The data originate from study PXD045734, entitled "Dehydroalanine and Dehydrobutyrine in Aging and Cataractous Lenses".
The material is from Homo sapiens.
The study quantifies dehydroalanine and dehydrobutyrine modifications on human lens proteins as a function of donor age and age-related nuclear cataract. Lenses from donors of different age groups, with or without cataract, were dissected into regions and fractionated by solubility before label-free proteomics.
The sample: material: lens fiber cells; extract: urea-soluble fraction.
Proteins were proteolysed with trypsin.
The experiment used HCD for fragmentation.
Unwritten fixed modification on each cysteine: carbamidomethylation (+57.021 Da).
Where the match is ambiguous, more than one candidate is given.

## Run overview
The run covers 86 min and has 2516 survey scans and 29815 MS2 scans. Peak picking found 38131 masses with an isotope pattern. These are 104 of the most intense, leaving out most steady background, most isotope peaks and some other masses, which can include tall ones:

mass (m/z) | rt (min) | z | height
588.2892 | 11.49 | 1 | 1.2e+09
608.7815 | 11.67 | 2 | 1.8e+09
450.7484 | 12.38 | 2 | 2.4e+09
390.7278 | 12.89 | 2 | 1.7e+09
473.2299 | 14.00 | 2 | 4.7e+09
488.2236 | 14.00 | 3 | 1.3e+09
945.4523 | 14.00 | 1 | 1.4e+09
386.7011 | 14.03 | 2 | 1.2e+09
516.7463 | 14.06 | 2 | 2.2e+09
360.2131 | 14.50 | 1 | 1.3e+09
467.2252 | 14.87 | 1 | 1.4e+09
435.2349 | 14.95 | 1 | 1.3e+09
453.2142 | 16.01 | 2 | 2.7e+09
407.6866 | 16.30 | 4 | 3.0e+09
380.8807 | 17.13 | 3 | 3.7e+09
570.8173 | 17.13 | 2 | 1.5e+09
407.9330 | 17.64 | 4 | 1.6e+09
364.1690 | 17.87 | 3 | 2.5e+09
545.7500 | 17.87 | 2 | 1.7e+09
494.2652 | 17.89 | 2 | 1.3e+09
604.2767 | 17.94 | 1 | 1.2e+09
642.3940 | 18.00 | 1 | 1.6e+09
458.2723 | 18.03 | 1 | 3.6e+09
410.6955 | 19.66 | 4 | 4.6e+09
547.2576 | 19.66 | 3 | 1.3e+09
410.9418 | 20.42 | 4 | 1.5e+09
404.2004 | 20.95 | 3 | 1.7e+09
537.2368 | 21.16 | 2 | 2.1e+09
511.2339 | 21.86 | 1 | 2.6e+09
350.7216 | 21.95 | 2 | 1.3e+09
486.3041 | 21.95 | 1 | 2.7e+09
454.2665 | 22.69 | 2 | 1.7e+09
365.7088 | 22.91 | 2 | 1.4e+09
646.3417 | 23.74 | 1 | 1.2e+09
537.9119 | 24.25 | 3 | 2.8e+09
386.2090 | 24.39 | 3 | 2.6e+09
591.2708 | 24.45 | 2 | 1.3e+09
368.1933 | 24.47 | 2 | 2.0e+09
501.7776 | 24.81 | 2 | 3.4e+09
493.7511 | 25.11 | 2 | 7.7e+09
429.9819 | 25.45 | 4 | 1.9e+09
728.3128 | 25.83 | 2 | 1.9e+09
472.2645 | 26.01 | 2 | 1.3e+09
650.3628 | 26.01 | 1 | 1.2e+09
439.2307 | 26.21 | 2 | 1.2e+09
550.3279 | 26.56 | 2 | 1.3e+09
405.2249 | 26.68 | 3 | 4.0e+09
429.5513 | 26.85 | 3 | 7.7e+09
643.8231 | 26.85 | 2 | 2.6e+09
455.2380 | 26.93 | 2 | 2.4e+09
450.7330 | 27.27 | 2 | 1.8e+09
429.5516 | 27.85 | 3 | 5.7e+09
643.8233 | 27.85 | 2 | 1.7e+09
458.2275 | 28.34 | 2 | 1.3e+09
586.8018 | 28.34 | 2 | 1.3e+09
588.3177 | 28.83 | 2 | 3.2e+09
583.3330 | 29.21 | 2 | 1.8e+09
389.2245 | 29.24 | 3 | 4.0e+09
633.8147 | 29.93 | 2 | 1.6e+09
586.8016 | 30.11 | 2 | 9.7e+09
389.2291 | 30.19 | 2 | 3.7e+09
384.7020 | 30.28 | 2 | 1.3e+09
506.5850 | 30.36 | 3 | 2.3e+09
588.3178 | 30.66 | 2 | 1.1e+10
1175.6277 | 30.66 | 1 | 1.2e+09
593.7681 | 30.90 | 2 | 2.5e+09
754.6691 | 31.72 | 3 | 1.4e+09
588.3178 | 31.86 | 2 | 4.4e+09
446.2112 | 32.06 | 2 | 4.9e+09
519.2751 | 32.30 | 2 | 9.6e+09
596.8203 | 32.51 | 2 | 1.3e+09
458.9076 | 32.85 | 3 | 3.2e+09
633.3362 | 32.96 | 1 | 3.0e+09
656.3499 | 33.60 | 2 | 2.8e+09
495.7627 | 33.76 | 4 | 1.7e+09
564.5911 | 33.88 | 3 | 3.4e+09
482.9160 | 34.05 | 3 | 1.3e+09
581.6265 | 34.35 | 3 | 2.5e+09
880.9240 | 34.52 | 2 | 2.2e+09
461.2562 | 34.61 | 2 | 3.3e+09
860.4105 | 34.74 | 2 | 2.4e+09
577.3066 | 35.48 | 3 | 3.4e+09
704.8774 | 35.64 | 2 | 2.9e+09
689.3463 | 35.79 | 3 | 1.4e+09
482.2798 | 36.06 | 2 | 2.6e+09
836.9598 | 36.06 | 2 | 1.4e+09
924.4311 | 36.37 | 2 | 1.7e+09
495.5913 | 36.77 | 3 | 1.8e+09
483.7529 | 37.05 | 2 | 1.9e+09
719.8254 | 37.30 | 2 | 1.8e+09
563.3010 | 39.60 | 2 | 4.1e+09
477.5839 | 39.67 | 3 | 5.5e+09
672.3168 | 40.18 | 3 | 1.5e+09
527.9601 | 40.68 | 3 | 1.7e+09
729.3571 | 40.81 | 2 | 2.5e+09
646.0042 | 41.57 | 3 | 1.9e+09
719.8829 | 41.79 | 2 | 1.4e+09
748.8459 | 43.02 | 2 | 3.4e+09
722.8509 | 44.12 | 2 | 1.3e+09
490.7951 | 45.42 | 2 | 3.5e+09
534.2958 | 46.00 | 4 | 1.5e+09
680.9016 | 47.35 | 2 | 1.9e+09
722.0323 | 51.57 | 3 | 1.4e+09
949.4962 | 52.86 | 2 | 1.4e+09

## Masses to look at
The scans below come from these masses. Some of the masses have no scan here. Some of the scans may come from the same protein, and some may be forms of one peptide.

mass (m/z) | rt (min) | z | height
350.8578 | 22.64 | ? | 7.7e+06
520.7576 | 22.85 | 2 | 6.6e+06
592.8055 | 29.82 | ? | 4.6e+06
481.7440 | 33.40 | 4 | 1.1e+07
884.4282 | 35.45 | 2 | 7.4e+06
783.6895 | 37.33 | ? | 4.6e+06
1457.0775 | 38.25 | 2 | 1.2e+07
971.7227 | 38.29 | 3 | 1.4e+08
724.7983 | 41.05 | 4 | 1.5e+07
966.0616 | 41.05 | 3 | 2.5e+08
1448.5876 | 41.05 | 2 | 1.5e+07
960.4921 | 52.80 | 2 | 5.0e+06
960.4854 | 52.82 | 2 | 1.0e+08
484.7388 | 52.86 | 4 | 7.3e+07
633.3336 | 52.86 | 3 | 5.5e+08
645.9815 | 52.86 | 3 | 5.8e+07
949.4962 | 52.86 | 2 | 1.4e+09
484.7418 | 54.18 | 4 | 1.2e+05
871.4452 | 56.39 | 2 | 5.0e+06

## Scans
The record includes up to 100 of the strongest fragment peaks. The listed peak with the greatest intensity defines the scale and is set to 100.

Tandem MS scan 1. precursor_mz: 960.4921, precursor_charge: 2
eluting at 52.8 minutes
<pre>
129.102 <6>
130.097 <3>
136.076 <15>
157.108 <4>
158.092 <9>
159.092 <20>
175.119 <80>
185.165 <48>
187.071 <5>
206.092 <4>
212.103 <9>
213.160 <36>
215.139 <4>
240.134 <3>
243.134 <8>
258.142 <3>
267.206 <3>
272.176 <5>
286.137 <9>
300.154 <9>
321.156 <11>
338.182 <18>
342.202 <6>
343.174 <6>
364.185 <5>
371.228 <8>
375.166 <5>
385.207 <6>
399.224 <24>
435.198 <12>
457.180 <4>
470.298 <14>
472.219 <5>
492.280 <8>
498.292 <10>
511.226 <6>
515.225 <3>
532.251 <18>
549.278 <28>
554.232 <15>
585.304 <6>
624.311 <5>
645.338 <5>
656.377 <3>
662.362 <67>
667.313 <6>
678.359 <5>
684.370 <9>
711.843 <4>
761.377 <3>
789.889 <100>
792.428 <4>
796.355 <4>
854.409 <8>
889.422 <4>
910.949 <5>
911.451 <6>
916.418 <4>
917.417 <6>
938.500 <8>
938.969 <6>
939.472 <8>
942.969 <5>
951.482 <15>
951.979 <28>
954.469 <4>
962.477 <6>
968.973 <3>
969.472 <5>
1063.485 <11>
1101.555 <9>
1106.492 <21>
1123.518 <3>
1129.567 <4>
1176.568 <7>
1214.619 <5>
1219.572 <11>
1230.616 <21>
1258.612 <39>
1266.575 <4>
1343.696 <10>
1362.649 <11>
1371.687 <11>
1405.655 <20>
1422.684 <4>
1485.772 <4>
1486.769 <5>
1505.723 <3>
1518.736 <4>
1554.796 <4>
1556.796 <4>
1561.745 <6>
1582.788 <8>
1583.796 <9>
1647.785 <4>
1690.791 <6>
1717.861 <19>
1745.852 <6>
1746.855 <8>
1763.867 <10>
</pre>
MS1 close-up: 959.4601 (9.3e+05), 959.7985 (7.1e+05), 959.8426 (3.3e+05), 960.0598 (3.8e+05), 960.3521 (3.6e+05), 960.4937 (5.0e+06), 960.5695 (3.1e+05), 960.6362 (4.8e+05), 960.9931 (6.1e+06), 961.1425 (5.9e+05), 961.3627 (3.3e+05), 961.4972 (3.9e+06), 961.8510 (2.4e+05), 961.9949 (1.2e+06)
Annotated peaks: no ion series assigned
Candidate: no peptide assigned

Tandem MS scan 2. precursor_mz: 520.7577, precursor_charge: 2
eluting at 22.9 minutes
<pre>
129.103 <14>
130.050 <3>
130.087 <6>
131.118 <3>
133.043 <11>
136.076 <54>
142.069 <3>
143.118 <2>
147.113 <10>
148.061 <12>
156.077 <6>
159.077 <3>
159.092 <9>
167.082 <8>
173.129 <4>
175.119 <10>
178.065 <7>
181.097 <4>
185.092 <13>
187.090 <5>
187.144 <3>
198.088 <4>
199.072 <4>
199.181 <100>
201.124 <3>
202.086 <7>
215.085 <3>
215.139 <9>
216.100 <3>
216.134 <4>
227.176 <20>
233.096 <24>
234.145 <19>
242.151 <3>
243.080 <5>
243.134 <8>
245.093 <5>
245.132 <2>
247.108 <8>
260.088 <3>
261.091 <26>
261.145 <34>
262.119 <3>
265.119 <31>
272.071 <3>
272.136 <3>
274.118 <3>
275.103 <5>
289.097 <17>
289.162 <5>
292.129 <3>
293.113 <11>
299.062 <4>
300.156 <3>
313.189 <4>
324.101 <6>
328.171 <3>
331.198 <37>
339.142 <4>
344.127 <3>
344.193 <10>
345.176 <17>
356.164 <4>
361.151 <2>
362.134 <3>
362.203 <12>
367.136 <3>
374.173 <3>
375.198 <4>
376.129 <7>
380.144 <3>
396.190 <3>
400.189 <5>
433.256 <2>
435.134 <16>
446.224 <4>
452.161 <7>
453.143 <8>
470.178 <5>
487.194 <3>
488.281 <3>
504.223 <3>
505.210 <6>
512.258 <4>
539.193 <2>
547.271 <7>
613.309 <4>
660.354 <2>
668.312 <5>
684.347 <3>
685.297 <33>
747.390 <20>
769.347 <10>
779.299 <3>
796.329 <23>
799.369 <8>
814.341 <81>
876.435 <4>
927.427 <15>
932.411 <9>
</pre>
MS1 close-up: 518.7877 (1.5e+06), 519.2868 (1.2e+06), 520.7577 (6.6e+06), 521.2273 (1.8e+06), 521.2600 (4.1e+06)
Annotated peaks: a2 (199.181) | y6 (814.341) | Y immonium (136.076) | y5 (685.297) | Q[Deamidated]Y-CO internal (265.119) | y6-H2O (796.329) | b2 (227.176) | y2 (234.145) | y3-NH3 (345.176) | CQ internal (289.097) | y7 (927.427) | y1-H2O (129.103) | y3 (362.203) | Q[Deamidated]Y internal (293.113) | C(cam) immonium (133.043) | y1 (147.113) | y3-H2O (344.193) | IQ[Deamidated]-CO internal (215.139) | IQ[Deamidated] internal (243.134) | Q[Deamidated]YC internal (453.143) | YCQ internal (452.161) | CQS internal (376.129) | y4-NH3 (505.210) | YC internal (324.101) | y1-NH3 (130.087) | QS-H2O internal (198.088) | y2-H2O (216.134) | QS internal (216.100) | y4-H2O (504.223) | YCQS internal (539.193)
Candidate: LIQ[Deamidated]YCQSK (confident)

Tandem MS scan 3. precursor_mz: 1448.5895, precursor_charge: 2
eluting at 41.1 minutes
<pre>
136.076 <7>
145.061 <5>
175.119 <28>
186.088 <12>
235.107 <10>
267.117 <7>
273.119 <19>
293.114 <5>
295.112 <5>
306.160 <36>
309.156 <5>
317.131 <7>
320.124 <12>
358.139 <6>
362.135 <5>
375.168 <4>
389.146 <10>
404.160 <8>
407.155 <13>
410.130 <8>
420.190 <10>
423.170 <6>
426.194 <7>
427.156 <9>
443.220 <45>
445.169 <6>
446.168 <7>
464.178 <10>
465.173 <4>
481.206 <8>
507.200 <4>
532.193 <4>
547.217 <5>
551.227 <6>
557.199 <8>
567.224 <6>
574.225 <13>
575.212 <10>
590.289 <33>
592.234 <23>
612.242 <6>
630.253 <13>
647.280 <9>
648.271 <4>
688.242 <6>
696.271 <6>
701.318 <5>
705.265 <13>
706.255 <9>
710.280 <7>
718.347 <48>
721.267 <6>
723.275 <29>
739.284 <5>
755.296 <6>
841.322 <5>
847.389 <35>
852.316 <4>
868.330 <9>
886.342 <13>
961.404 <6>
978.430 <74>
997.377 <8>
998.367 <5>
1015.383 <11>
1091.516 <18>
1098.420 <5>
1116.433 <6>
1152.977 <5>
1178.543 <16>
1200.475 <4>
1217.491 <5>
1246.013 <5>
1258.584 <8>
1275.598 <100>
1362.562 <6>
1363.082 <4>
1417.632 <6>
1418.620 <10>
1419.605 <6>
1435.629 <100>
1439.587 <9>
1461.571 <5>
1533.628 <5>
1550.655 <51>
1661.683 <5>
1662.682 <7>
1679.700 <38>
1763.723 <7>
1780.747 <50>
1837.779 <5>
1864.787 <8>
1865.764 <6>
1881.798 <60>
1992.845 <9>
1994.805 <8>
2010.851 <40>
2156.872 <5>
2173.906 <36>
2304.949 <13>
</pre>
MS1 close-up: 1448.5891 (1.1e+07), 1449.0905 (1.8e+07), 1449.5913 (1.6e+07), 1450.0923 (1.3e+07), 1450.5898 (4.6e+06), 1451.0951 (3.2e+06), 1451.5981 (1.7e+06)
Annotated peaks: y11 (1435.629) | y10 (1275.598) | y7 (978.430) | y15 (1881.798) | y12 (1550.655) | y14 (1780.747) | y5 (718.347) | y3 (443.220) | y16 (2010.851) | y13 (1679.700) | y2 (306.160) | y17 (2173.906) | y6 (847.389) | y4 (590.289) | b7 (723.275) | y1 (175.119) | b6 (592.234) | SGQ internal (273.119) | y8 (1091.516) | y9 (1178.543) | b7-H2O (705.265) | b8 (886.342) | y18 (2304.949) | b4 (407.155) | b6-H2O (574.225) | b3 (320.124) | GQ internal (186.088) | b9 (1015.383) | b4-H2O (389.146) | b6-NH3 (575.212) | FS internal (235.107) | FSGQ internal (420.190) | b5 (464.178) | y16-H2O (1992.845) | b7-NH3 (706.255) | b8-H2O (868.330) | parent-H2O++ (1439.587) | SGQM internal (404.160) | y10-NH3 (1258.584) | b9-H2O (997.377) | y3-NH3 (426.194) | MY-CO internal (267.117) | Y immonium (136.076) | b5-H2O (446.168) | y13-NH3 (1662.682) | y14-NH3 (1763.723) | y7-NH3 (961.404) | y22++ (1362.562) | y11-H2O (1417.632) | QMY internal (423.170) | b10 (1116.433) | MY internal (295.112) | b11 (1217.491) | YE internal (293.114) | y13-H2O (1661.683) | b10-H2O (1098.420) | y12-NH3 (1533.628) | y17-NH3 (2156.872) | b9-NH3 (998.367) | a2 (145.061) | y18++ (1152.977) | y5-NH3 (701.318)
Candidate: GDFSGQMYETTEDCPSIMEQFHMR (confident)

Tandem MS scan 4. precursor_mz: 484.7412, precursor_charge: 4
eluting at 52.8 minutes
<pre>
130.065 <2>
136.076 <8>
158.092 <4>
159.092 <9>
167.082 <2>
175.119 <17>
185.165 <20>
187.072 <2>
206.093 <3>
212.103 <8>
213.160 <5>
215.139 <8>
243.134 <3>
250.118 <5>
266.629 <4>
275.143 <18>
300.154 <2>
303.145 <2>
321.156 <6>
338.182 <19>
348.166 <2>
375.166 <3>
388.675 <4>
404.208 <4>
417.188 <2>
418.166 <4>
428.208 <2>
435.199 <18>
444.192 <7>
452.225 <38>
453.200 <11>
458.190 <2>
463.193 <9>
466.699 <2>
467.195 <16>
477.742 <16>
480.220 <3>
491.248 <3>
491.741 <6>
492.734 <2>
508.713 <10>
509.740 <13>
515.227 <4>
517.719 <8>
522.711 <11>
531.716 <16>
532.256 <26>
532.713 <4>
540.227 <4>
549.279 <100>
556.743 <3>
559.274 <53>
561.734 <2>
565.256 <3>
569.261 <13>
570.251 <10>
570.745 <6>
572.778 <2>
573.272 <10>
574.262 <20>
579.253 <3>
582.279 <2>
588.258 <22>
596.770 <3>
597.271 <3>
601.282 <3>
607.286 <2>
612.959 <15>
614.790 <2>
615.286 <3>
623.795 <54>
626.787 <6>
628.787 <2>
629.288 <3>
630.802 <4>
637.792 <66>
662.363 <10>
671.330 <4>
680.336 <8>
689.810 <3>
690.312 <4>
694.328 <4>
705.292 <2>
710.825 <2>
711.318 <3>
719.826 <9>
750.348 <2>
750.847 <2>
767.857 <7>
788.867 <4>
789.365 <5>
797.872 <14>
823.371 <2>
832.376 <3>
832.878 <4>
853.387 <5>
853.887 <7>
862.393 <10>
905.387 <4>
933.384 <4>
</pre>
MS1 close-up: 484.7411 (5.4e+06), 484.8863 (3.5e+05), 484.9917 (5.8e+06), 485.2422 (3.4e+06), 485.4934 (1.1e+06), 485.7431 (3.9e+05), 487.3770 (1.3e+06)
Annotated peaks: y4 (549.279) | y3 (452.225) | y4-NH3 (532.256) | a2 (185.165) | y2 (338.182) | y4++ (275.143) | y3-NH3 (435.199) | y1 (175.119) | y12++ (797.872) | y8++ (570.251) | y5 (662.363) | y13++ (862.393) | y10++ (719.826) | W immonium (159.092) | Y immonium (136.076) | LE-CO internal (215.139) | PN internal (212.103) | y13-NH3++ (853.887) | y9++ (626.787) | y2-NH3 (321.156) | y13-H2O++ (853.387) | y12-NH3++ (789.365) | b2 (213.160) | y1-NH3 (158.092) | y4-NH3++ (266.629) | y12-H2O++ (788.867) | LE internal (243.134) | PNY internal (375.166) | y10-NH3++ (711.318) | LEG internal (300.154) | y10-H2O++ (710.825) | y8-NH3++ (561.734) | EG internal (187.072)
Candidate: VLEGVWIFYELPNYR and a potassium ion in place of a proton (+37.956 Da), position not fixed by the fragments (fairly confident)

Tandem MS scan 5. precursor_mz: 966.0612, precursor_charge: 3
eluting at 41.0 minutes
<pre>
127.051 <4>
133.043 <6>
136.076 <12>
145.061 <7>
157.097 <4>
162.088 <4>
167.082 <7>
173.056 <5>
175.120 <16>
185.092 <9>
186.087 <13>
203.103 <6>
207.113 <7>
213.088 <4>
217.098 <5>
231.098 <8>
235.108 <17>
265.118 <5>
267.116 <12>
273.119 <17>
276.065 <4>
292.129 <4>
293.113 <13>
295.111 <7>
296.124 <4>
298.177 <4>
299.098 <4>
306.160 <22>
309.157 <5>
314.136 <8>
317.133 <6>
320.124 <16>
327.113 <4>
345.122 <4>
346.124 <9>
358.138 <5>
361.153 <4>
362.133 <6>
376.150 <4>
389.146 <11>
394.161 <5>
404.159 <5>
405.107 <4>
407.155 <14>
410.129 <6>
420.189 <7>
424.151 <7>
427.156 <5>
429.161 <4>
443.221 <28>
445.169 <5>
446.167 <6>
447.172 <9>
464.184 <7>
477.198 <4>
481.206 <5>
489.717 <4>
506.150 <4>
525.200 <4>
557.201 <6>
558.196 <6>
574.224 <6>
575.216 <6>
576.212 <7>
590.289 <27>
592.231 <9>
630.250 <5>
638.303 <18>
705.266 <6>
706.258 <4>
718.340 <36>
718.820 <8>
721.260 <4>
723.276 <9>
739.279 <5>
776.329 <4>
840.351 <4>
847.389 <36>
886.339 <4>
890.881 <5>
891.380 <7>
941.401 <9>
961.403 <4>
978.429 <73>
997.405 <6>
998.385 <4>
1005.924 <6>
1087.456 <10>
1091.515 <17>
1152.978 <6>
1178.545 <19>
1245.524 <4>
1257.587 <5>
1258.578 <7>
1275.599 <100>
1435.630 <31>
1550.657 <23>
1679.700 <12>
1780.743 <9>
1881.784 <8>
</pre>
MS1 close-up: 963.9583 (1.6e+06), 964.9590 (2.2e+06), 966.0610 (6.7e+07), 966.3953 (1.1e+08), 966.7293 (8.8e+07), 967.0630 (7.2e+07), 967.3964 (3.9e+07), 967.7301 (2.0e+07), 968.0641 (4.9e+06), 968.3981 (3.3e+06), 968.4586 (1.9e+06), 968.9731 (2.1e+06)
The same neutral mass as scan 3, in a different charge state and at about the same time. Recurring here: scan 3's y9, y10, y11, y12, y13, y14, y15 and y18++.
Annotated peaks: y10 (1275.599) | y7 (978.429) | y6 (847.389) | y5 (718.340) | y11 (1435.630) | y3 (443.221) | y4 (590.289) | y12 (1550.657) | y2 (306.160) | y9 (1178.545) | y10++ (638.303) | y8 (1091.515) | SGQ internal (273.119) | FS internal (235.108) | b3 (320.124) | y1 (175.120) | b4 (407.155) | YE internal (293.113) | GQ internal (186.087) | MY-CO internal (267.116) | Y immonium (136.076) | y13 (1679.700) | b4-H2O (389.146) | y17++ (1087.456) | TTED internal (447.172) | PS internal (185.092) | b7 (723.276) | y15++ (941.401) | b6 (592.231) | y14 (1780.743) | TED internal (346.124) | y15 (1881.784) | ET internal (231.098) | FS-CO internal (207.113) | MYE internal (424.151) | y10-NH3 (1258.578) | MY internal (295.111) | a2 (145.061) | PS-H2O internal (167.082) | y14++ 13C (891.380) | FSGQ internal (420.189) | b6-H2O (574.224) | TT internal (203.103) | y18++ (1152.978) | b5-H2O (446.167) | b6-NH3 (575.216) | y16++ (1005.924) | C(cam) immonium (133.043) | b7-H2O (705.266) | y16-NH3++ (997.405) | b2 (173.056) | YET internal (394.161) | y10-H2O (1257.587) | YE-CO internal (265.118) | SGQM internal (404.159) | y14++ (890.881) | y7-NH3++ (481.206) | FS-H2O internal (217.098) | DC internal (276.065) | YET-H2O internal (376.150) | a3 (292.129) | y7-NH3 (961.403) | y13++ (840.351) | EDC internal (405.107) | y7++ (489.717) | y20++ (1245.524) | b8 (886.339) | CPS internal (345.122) | CPS-H2O internal (327.113) | b7-NH3 (706.258) | ET-H2O internal (213.088) | MYET internal (525.200) | PSI internal (298.177) | PS-CO internal (157.097)
Candidate: GDFSGQMYETTEDCPSIMEQFHMR (confident)

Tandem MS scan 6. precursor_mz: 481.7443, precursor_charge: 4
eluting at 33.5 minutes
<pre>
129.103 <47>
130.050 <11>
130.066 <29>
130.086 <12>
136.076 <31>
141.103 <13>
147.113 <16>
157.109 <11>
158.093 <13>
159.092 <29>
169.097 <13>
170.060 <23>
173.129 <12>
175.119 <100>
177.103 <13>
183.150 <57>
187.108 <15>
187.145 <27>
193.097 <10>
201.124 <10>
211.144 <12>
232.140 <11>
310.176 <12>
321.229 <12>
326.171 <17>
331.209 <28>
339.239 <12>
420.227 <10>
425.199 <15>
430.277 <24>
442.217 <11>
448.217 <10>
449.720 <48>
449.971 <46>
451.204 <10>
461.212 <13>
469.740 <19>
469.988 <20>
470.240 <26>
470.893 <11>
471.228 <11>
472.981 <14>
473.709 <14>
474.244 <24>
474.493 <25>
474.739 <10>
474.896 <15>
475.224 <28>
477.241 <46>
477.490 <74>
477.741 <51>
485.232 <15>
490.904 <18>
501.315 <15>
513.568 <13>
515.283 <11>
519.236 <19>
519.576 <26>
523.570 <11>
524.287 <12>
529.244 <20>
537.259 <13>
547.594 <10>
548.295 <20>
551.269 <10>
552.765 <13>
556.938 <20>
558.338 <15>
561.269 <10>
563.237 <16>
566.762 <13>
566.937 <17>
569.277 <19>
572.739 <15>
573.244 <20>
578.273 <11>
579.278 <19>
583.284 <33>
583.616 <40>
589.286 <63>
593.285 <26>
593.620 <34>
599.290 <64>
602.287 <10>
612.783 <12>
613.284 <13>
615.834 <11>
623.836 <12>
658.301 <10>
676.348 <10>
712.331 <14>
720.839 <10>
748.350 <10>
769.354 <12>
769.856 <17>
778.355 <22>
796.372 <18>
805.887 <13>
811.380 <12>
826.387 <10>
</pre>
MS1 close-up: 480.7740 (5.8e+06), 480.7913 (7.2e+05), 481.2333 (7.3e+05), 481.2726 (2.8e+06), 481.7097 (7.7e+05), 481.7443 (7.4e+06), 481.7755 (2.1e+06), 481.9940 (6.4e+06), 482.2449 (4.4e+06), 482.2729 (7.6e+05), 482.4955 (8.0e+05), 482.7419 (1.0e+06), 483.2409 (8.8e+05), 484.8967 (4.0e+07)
Annotated peaks: y1 (175.119) | parent-NH3++++ (477.490) | y16+++ (599.290) | parent-NH3++++ 13C (477.741) | y16++++ (449.720) | y16++++ 13C (449.971) | parent-H2O++++ (477.241) | W immonium (159.092) | y14+++ (529.244) | y4-NH3 (548.295) | y15+++ (566.937) | b9-H2O++ (473.709) | y1-NH3 (158.093) | b11++ (566.762) | b3-H2O (321.229) | y9++ (524.287) | b3 (339.239) | y12++ (623.836) | y9-H2O++ (515.283) | y1-H2O (157.109) | y5-NH3 (676.348)
Candidate: KPIDWGAASPAVQSFRR + a calcium ion in place of two protons (+37.947 Da) (site open) (doubtful)

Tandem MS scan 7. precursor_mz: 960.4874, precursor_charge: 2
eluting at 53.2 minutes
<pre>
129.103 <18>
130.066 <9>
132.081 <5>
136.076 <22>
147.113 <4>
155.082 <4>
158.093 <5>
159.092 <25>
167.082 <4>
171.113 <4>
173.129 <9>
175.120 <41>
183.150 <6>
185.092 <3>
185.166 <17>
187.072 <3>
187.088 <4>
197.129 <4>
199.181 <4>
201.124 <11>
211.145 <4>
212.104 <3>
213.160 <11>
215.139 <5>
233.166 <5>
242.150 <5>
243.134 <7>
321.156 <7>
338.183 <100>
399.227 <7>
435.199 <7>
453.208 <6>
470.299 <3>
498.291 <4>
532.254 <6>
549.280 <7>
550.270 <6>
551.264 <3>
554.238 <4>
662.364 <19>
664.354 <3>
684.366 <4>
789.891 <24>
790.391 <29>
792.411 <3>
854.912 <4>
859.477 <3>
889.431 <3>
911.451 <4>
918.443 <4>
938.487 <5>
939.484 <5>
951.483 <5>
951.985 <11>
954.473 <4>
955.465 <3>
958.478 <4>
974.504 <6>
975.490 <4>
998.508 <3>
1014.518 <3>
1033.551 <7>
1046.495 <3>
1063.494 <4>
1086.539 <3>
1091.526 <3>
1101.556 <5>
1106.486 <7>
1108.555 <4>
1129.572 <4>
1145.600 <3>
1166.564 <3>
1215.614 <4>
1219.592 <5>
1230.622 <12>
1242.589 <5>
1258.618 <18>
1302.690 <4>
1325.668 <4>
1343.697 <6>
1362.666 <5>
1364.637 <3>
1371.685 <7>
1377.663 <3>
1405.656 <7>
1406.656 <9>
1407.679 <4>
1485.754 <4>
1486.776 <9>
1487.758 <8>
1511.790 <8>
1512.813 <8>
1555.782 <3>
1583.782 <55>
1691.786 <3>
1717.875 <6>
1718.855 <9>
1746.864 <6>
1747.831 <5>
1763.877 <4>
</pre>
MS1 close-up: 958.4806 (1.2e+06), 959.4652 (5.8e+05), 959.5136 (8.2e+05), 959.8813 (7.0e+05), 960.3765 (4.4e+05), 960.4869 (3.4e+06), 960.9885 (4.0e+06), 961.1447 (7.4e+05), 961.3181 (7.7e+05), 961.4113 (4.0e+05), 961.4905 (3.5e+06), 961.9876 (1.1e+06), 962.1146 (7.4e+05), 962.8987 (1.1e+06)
Annotated peaks: no ion series assigned
Candidate: unidentified

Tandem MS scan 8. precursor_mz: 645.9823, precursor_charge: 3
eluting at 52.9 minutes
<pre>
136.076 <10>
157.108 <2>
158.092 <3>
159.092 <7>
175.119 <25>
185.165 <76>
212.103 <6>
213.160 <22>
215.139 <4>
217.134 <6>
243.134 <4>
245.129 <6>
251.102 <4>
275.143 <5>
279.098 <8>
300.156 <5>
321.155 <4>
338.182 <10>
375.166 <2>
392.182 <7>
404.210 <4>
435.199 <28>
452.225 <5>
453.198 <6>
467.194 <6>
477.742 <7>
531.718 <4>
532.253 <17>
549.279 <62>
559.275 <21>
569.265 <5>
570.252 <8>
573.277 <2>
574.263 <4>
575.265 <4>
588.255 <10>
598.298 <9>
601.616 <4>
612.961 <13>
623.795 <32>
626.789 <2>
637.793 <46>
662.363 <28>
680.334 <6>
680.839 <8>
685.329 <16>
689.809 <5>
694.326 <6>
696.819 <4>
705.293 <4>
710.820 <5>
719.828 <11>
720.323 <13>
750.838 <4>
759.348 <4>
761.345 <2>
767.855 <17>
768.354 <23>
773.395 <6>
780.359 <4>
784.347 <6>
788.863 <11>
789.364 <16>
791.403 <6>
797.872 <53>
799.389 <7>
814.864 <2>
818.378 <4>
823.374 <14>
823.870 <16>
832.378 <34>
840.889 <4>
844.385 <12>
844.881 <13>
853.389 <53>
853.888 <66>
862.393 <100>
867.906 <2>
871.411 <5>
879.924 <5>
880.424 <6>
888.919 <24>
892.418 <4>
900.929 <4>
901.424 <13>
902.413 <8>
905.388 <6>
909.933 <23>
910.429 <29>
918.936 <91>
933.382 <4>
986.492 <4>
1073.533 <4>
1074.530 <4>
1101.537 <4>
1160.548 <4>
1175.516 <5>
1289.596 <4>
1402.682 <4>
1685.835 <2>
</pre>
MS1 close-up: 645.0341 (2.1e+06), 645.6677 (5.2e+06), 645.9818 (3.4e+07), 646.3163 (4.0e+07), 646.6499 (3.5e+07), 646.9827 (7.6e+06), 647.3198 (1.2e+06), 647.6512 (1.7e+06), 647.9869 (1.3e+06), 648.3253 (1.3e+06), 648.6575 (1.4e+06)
Annotated peaks: no ion series assigned
Candidate: none found

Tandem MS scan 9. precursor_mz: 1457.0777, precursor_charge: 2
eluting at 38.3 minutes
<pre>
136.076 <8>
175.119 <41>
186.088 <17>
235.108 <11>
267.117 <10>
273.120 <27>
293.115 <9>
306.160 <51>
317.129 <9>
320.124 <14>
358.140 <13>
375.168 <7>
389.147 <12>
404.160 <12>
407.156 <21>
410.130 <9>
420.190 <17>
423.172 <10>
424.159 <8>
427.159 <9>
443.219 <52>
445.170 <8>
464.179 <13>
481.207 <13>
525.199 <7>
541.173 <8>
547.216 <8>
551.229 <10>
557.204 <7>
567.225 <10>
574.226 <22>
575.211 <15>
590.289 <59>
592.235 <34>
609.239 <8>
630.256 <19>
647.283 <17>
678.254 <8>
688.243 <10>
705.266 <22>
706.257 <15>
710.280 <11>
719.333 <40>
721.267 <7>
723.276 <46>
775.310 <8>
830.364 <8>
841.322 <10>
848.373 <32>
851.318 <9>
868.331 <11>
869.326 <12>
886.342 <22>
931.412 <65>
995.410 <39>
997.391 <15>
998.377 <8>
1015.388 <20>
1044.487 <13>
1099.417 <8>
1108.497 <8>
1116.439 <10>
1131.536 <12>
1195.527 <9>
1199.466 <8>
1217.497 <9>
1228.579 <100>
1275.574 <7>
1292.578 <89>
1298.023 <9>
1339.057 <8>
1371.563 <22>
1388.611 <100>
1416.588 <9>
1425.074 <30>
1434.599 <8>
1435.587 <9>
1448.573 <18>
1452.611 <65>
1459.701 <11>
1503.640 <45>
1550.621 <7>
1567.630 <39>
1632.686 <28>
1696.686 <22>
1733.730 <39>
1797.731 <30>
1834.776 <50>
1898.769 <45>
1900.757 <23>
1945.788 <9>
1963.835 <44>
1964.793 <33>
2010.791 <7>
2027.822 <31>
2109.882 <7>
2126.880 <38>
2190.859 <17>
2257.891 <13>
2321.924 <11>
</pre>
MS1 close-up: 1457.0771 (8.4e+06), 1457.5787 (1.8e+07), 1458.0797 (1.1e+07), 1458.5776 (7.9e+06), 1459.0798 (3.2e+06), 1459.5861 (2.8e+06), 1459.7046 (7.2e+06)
Against scan 3, the neutral mass is about 16.98 Da heavier. Shared peaks include scan 3's b7, b8, b9, b10, y1, y2, y3 and y4. Moved by the same mass: scan 3's y7 to 995.410, y8 to 1108.497, y9 to 1195.527, y10 to 1292.578, y11 to 1452.611.
Annotated peaks: y10-CH4SO (1228.579) | y11-CH4SO (1388.611) | y10 (1292.578) | y11 (1452.611) | y7-CH4SO (931.412) | y4 (590.289) | y3 (443.219) | y2 (306.160) | y15-CH4SO (1834.776) | b7 (723.276) | y12-CH4SO (1503.640) | y15 (1898.769) | y1 (175.119) | y5 (719.333) | y12 (1567.630) | y7 (995.410) | y14-CH4SO (1733.730) | y17-CH4SO (2126.880) | b6 (592.235) | y6 (848.373) | y16 (2027.822) | parent-CH4SO++ (1425.074) | y14 (1797.731) | y13-CH4SO (1632.686) | SGQ internal (273.120) | b17-H2O (1900.757) | b8 (886.342) | y13 (1696.686) | b7-H2O (705.266) | b6-H2O (574.226) | b4 (407.156) | b9 (1015.388) | parent-NH3++ (1448.573) | FSGQ internal (420.190) | y17 (2190.859) | GQ internal (186.088) | b7-NH3 (706.257) | b6-NH3 (575.211) | b3 (320.124) | b5 (464.179) | SGQM internal (404.160) | b4-H2O (389.147) | b8-NH3 (869.326) | b8-H2O (868.331) | FS internal (235.108) | y18 (2321.924) | b10 (1116.439) | QMY internal (423.172) | y9 (1195.527) | y11-NH3 (1435.587) | YE internal (293.115) | GQM internal (317.129) | y11-H2O (1434.599) | b10-NH3 (1099.417) | y8 (1108.497) | Y immonium (136.076) | y6-H2O (830.364) | y12-H2O++ (775.310) | b11-H2O (1199.466) | y12-NH3 (1550.621) | y16-NH3 (2010.791) | MYET internal (525.199)
Candidate: GDFSGQMYETTEDCPSIM[Oxidation]EQ[Deamidated]FHMR (confident)

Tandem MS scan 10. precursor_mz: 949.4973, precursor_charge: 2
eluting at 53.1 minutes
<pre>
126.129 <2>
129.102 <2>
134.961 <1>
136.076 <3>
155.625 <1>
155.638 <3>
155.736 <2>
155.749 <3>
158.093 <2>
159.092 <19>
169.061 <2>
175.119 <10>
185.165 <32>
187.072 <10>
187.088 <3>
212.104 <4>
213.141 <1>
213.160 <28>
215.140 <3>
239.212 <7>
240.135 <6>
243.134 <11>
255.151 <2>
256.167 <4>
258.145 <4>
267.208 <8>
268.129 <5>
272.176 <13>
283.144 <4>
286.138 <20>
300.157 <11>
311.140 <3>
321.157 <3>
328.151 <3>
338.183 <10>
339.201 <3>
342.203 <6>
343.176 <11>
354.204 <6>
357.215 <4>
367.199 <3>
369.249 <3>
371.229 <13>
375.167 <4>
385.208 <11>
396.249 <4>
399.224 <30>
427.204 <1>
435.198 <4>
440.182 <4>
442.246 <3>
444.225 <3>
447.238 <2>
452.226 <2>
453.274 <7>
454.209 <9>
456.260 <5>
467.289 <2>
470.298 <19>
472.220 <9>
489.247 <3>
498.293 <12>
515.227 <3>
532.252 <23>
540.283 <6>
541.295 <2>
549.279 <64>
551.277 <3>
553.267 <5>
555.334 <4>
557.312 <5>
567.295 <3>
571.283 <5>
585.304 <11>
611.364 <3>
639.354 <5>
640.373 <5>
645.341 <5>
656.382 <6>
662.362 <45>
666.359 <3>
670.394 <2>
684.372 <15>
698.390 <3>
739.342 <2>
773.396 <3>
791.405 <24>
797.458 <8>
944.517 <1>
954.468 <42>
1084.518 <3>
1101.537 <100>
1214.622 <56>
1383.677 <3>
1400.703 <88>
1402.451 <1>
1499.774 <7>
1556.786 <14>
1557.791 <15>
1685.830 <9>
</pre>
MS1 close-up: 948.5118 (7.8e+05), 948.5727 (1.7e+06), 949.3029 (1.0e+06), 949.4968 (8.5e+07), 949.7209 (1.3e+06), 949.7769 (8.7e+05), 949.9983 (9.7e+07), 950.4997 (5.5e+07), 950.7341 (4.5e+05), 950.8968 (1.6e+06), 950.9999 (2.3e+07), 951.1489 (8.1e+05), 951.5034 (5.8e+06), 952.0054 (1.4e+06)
Against scan 4, the neutral mass is about 37.96 Da lighter. Shared peaks include scan 4's b2, y1, y2, y3, y4 and y5. Shifted by that mass, divided by the ion's charge: that scan's y8++ to 551.277.
Annotated peaks: y8 (1101.537) | y10 (1400.703) | y4 (549.279) | y9 (1214.622) | y5 (662.362) | y7 (954.468) | a2 (185.165) | b4 (399.224) | b2 (213.160) | y6 (791.405) | y4-NH3 (532.252) | EGV internal (286.138) | W immonium (159.092) | a5 (470.298) | y12 13C (1557.791) | b6 (684.372) | y12 (1556.786) | a4 (371.229) | b5 (498.293) | LEG internal (300.157) | GVW internal (343.176) | LE internal (243.134) | y2 (338.183) | y1 (175.119) | EG internal (187.072) | y13 (1685.830) | EGVW internal (472.220) | b7 (797.458) | y11 (1499.774) | b3 (342.203) | a6 (656.382) | IFYE internal (553.267) | EGV-H2O internal (268.129) | y5-NH3 (645.341) | GVWI internal (456.260) | FYE internal (440.182) | y3-NH3 (435.198) | PN internal (212.104) | PNY internal (375.167) | FY-CO internal (283.144) | y2-NH3 (321.157) | Y immonium (136.076) | b6-H2O (666.359) | y10-NH3 (1383.677) | FY internal (311.140) | y6-H2O (773.396) | y8++ (551.277) | y8-NH3 (1084.518) | LE-CO internal (215.140) | EG-H2O internal (169.061) | WIF internal (447.238) | y1-NH3 (158.093) | y3 (452.226) | b8 (944.517)
Candidate: VLEGVWIFYELPNYR (confident)

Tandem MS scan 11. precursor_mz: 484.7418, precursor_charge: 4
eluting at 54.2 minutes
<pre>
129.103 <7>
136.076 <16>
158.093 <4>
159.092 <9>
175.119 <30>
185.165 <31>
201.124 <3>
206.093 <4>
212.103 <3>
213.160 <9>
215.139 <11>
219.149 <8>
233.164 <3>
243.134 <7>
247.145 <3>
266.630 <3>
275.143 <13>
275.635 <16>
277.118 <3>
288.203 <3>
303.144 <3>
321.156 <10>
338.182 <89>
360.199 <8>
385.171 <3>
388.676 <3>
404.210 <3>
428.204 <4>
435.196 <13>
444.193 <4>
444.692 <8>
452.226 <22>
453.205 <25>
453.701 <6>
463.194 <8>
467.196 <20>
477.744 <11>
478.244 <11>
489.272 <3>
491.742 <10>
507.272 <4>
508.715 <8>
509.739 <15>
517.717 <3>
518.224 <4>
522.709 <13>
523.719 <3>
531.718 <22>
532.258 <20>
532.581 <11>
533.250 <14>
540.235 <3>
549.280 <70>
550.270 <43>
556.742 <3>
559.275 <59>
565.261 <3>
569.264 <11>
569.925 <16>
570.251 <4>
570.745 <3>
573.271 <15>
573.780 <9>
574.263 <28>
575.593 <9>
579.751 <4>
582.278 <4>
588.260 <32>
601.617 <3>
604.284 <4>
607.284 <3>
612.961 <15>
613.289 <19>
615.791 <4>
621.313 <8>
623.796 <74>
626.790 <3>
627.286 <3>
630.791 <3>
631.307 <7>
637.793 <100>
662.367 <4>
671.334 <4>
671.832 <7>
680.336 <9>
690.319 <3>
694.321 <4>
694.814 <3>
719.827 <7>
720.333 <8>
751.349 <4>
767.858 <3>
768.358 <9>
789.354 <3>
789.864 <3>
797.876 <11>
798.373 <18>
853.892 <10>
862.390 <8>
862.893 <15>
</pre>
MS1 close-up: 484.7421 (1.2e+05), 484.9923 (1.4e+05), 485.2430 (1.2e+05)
Same precursor as scan 4. Shared peaks include that scan's y4, y4++, y5, y8++, y9++, y10++, y12++ and y13++.
Annotated peaks: y2 (338.182) | y4 (549.280) | a2 (185.165) | y1 (175.119) | y3 (452.226) | y4-NH3 (532.258) | y12++ 13C (798.373) | Y immonium (136.076) | y13++ 13C (862.893) | y4++ (275.143) | y3-NH3 (435.196) | y12++ (797.876) | y13-NH3++ (853.892) | y2-NH3 (321.156) | W immonium (159.092) | b2 (213.160) | y10++ 13C (720.333) | y13++ (862.390) | y10++ (719.827) | y8++ (570.251) | y5 (662.367) | y1-NH3 (158.093) | y9++ 13C (627.286) | y9++ (626.790) | y4-NH3++ (266.630)
Candidate: VLEGVWIFYELPNYR and a potassium ion in place of a proton (+37.956 Da), position not fixed by the fragments (fairly confident)

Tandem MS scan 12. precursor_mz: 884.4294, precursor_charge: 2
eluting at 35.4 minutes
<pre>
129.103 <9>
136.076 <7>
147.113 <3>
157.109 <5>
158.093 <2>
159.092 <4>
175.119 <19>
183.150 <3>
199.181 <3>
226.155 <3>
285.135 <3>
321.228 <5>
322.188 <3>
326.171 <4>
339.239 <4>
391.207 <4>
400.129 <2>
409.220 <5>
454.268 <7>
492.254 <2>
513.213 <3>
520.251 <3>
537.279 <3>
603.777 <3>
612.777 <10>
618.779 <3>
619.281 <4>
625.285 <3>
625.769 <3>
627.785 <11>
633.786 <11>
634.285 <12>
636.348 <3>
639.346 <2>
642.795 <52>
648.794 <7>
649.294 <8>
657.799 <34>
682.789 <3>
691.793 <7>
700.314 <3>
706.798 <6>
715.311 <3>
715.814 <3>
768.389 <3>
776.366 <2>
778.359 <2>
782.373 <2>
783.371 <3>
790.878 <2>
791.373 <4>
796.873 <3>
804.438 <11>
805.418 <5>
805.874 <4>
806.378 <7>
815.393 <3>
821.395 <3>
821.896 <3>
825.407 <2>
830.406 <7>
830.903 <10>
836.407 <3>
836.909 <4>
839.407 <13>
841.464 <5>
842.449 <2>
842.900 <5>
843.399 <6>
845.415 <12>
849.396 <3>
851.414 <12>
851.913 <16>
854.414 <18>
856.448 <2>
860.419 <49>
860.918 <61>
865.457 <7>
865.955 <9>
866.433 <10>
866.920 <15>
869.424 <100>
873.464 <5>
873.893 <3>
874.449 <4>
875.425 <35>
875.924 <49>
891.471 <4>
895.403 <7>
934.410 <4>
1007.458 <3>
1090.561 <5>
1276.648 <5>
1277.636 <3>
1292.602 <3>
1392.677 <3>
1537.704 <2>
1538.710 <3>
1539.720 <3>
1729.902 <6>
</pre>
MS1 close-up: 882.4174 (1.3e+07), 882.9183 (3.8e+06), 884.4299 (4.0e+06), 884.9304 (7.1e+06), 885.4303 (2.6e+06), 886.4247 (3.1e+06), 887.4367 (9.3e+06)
Annotated peaks: parent-NH3++ (875.924) | parent-H2O++ (875.425) | y1 (175.119) | y7 (804.438) | y13-NH3++ (706.798) | y3 (409.220) | b3-H2O (321.228) | y8-H2O (873.464) | y12 (1276.648) | y1-H2O (157.109) | y11 (1090.561) | y3-H2O (391.207) | y8 (891.471) | W immonium (159.092) | y8-NH3 (874.449) | b3 (339.239) | y13++ 13C (715.814) | b2 (226.155) | y4 (537.279) | y2 (322.188) | y13++ (715.311) | y5 (636.348) | y4-NH3 (520.251) | y1-NH3 (158.093)
Candidate: KPIDWGAASPAVQSFR with a calcium ion in place of two protons (+37.947 Da); the site is not settled (leaning)

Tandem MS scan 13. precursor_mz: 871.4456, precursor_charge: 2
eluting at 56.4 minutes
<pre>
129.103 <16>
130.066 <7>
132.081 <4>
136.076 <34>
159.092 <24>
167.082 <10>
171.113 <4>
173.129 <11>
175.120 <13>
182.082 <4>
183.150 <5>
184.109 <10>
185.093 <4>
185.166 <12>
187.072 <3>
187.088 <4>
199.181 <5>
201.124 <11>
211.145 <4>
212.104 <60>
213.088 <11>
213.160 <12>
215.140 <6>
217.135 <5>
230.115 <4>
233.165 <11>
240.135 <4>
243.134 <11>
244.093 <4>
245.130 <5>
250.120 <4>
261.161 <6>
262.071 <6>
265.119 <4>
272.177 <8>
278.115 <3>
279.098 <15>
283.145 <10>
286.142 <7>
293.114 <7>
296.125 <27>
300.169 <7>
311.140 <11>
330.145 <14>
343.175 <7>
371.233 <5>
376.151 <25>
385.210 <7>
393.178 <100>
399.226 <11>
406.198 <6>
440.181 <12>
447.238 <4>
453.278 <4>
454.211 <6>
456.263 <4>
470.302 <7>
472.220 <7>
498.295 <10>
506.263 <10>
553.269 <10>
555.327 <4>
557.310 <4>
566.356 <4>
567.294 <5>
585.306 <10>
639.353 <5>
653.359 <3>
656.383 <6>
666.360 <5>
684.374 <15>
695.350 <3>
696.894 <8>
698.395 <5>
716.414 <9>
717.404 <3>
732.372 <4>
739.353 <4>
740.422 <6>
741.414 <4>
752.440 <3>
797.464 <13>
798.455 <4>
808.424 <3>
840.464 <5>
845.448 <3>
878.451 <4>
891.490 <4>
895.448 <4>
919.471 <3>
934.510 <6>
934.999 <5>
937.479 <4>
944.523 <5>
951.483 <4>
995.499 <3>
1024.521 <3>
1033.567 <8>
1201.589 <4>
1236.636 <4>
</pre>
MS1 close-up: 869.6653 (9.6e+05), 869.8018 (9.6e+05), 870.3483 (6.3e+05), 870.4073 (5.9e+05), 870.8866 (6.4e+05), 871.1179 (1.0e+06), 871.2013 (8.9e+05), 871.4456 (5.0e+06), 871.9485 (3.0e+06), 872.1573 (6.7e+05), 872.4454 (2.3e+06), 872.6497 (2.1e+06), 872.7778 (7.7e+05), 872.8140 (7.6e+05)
Relative to scan 10, this peptide measures about 156.10 Da lighter. The peaks in common include that scan's b2, b4, b5, b6, b7 and b8. Moved by the same mass: scan 10's y2 to 182.082 (y1 here), y3 to 296.125 (y2 here), y4 to 393.178 (y3 here), y5 to 506.263 (y4 here).
Annotated peaks: y3 (393.178) | Y immonium (136.076) | y2 (296.125) | y3-NH3 (376.151) | W immonium (159.092) | y2-NH3 (279.098) | b6 (684.374) | b7 (797.464) | FYE internal (440.181) | a2 (185.166) | b2 (213.160) | b4 (399.226) | IFYE internal (553.269) | y4 (506.263) | b5 (498.295) | EGV internal (286.142) | EGVW internal (472.220) | GVW internal (343.175) | a5 (470.302) | a6 (656.383) | YEL internal (406.198) | a4 (371.233) | b8 (944.523) | b6-H2O (666.360) | GVWI internal (456.263) | WIF internal (447.238) | b10 (1236.636) | y1 (182.082) | y2-H2O (278.115)
Candidate: VLEGVWIFYELPNY (confident)

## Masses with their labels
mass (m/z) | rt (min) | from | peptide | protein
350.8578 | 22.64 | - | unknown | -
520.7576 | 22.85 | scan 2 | LIQ[Deamidated]YCQSK | AKR1B1
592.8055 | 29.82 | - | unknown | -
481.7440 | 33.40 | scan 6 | KPIDWGAASPAVQSFRR, carrying a calcium ion in place of two protons (+37.947 Da) at an undetermined site (only a guess) | CRYGS, if the peptide is right
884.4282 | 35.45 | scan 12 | KPIDWGAASPAVQSFR and a calcium ion in place of two protons (+37.947 Da), position not fixed by the fragments (uncertain) | CRYGS, if the peptide is right
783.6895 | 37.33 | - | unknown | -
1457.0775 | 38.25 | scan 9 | GDFSGQMYETTEDCPSIM[Oxidation]EQ[Deamidated]FHMR | CRYGS
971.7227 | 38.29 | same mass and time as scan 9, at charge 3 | GDFSGQMYETTEDCPSIM[Oxidation]EQ[Deamidated]FHMR | CRYGS
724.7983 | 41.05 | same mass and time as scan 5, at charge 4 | GDFSGQMYETTEDCPSIMEQFHMR | CRYGS
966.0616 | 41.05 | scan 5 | GDFSGQMYETTEDCPSIMEQFHMR | CRYGS
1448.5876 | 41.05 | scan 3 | GDFSGQMYETTEDCPSIMEQFHMR | CRYGS
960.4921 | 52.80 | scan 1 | unknown | -
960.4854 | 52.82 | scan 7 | unknown | -
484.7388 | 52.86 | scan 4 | VLEGVWIFYELPNYR, carrying a potassium ion in place of a proton (+37.956 Da) at an undetermined site | CRYGS
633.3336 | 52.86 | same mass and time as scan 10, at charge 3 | VLEGVWIFYELPNYR | CRYGS
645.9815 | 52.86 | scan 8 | unknown | -
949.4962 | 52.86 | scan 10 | VLEGVWIFYELPNYR | CRYGS
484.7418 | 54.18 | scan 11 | VLEGVWIFYELPNYR plus a potassium ion in place of a proton (+37.956 Da), site not determined | CRYGS
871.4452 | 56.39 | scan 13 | VLEGVWIFYELPNY | CRYGS

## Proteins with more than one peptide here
- Scans 3, 4, 5, 9, 10, 11 and 13: 3 peptides of Gamma-crystallin S (CRYGS, P22914). These scans cover residues 102-125 and 132-146 of its 178 residues. Scans 6 and 12 may belong here too.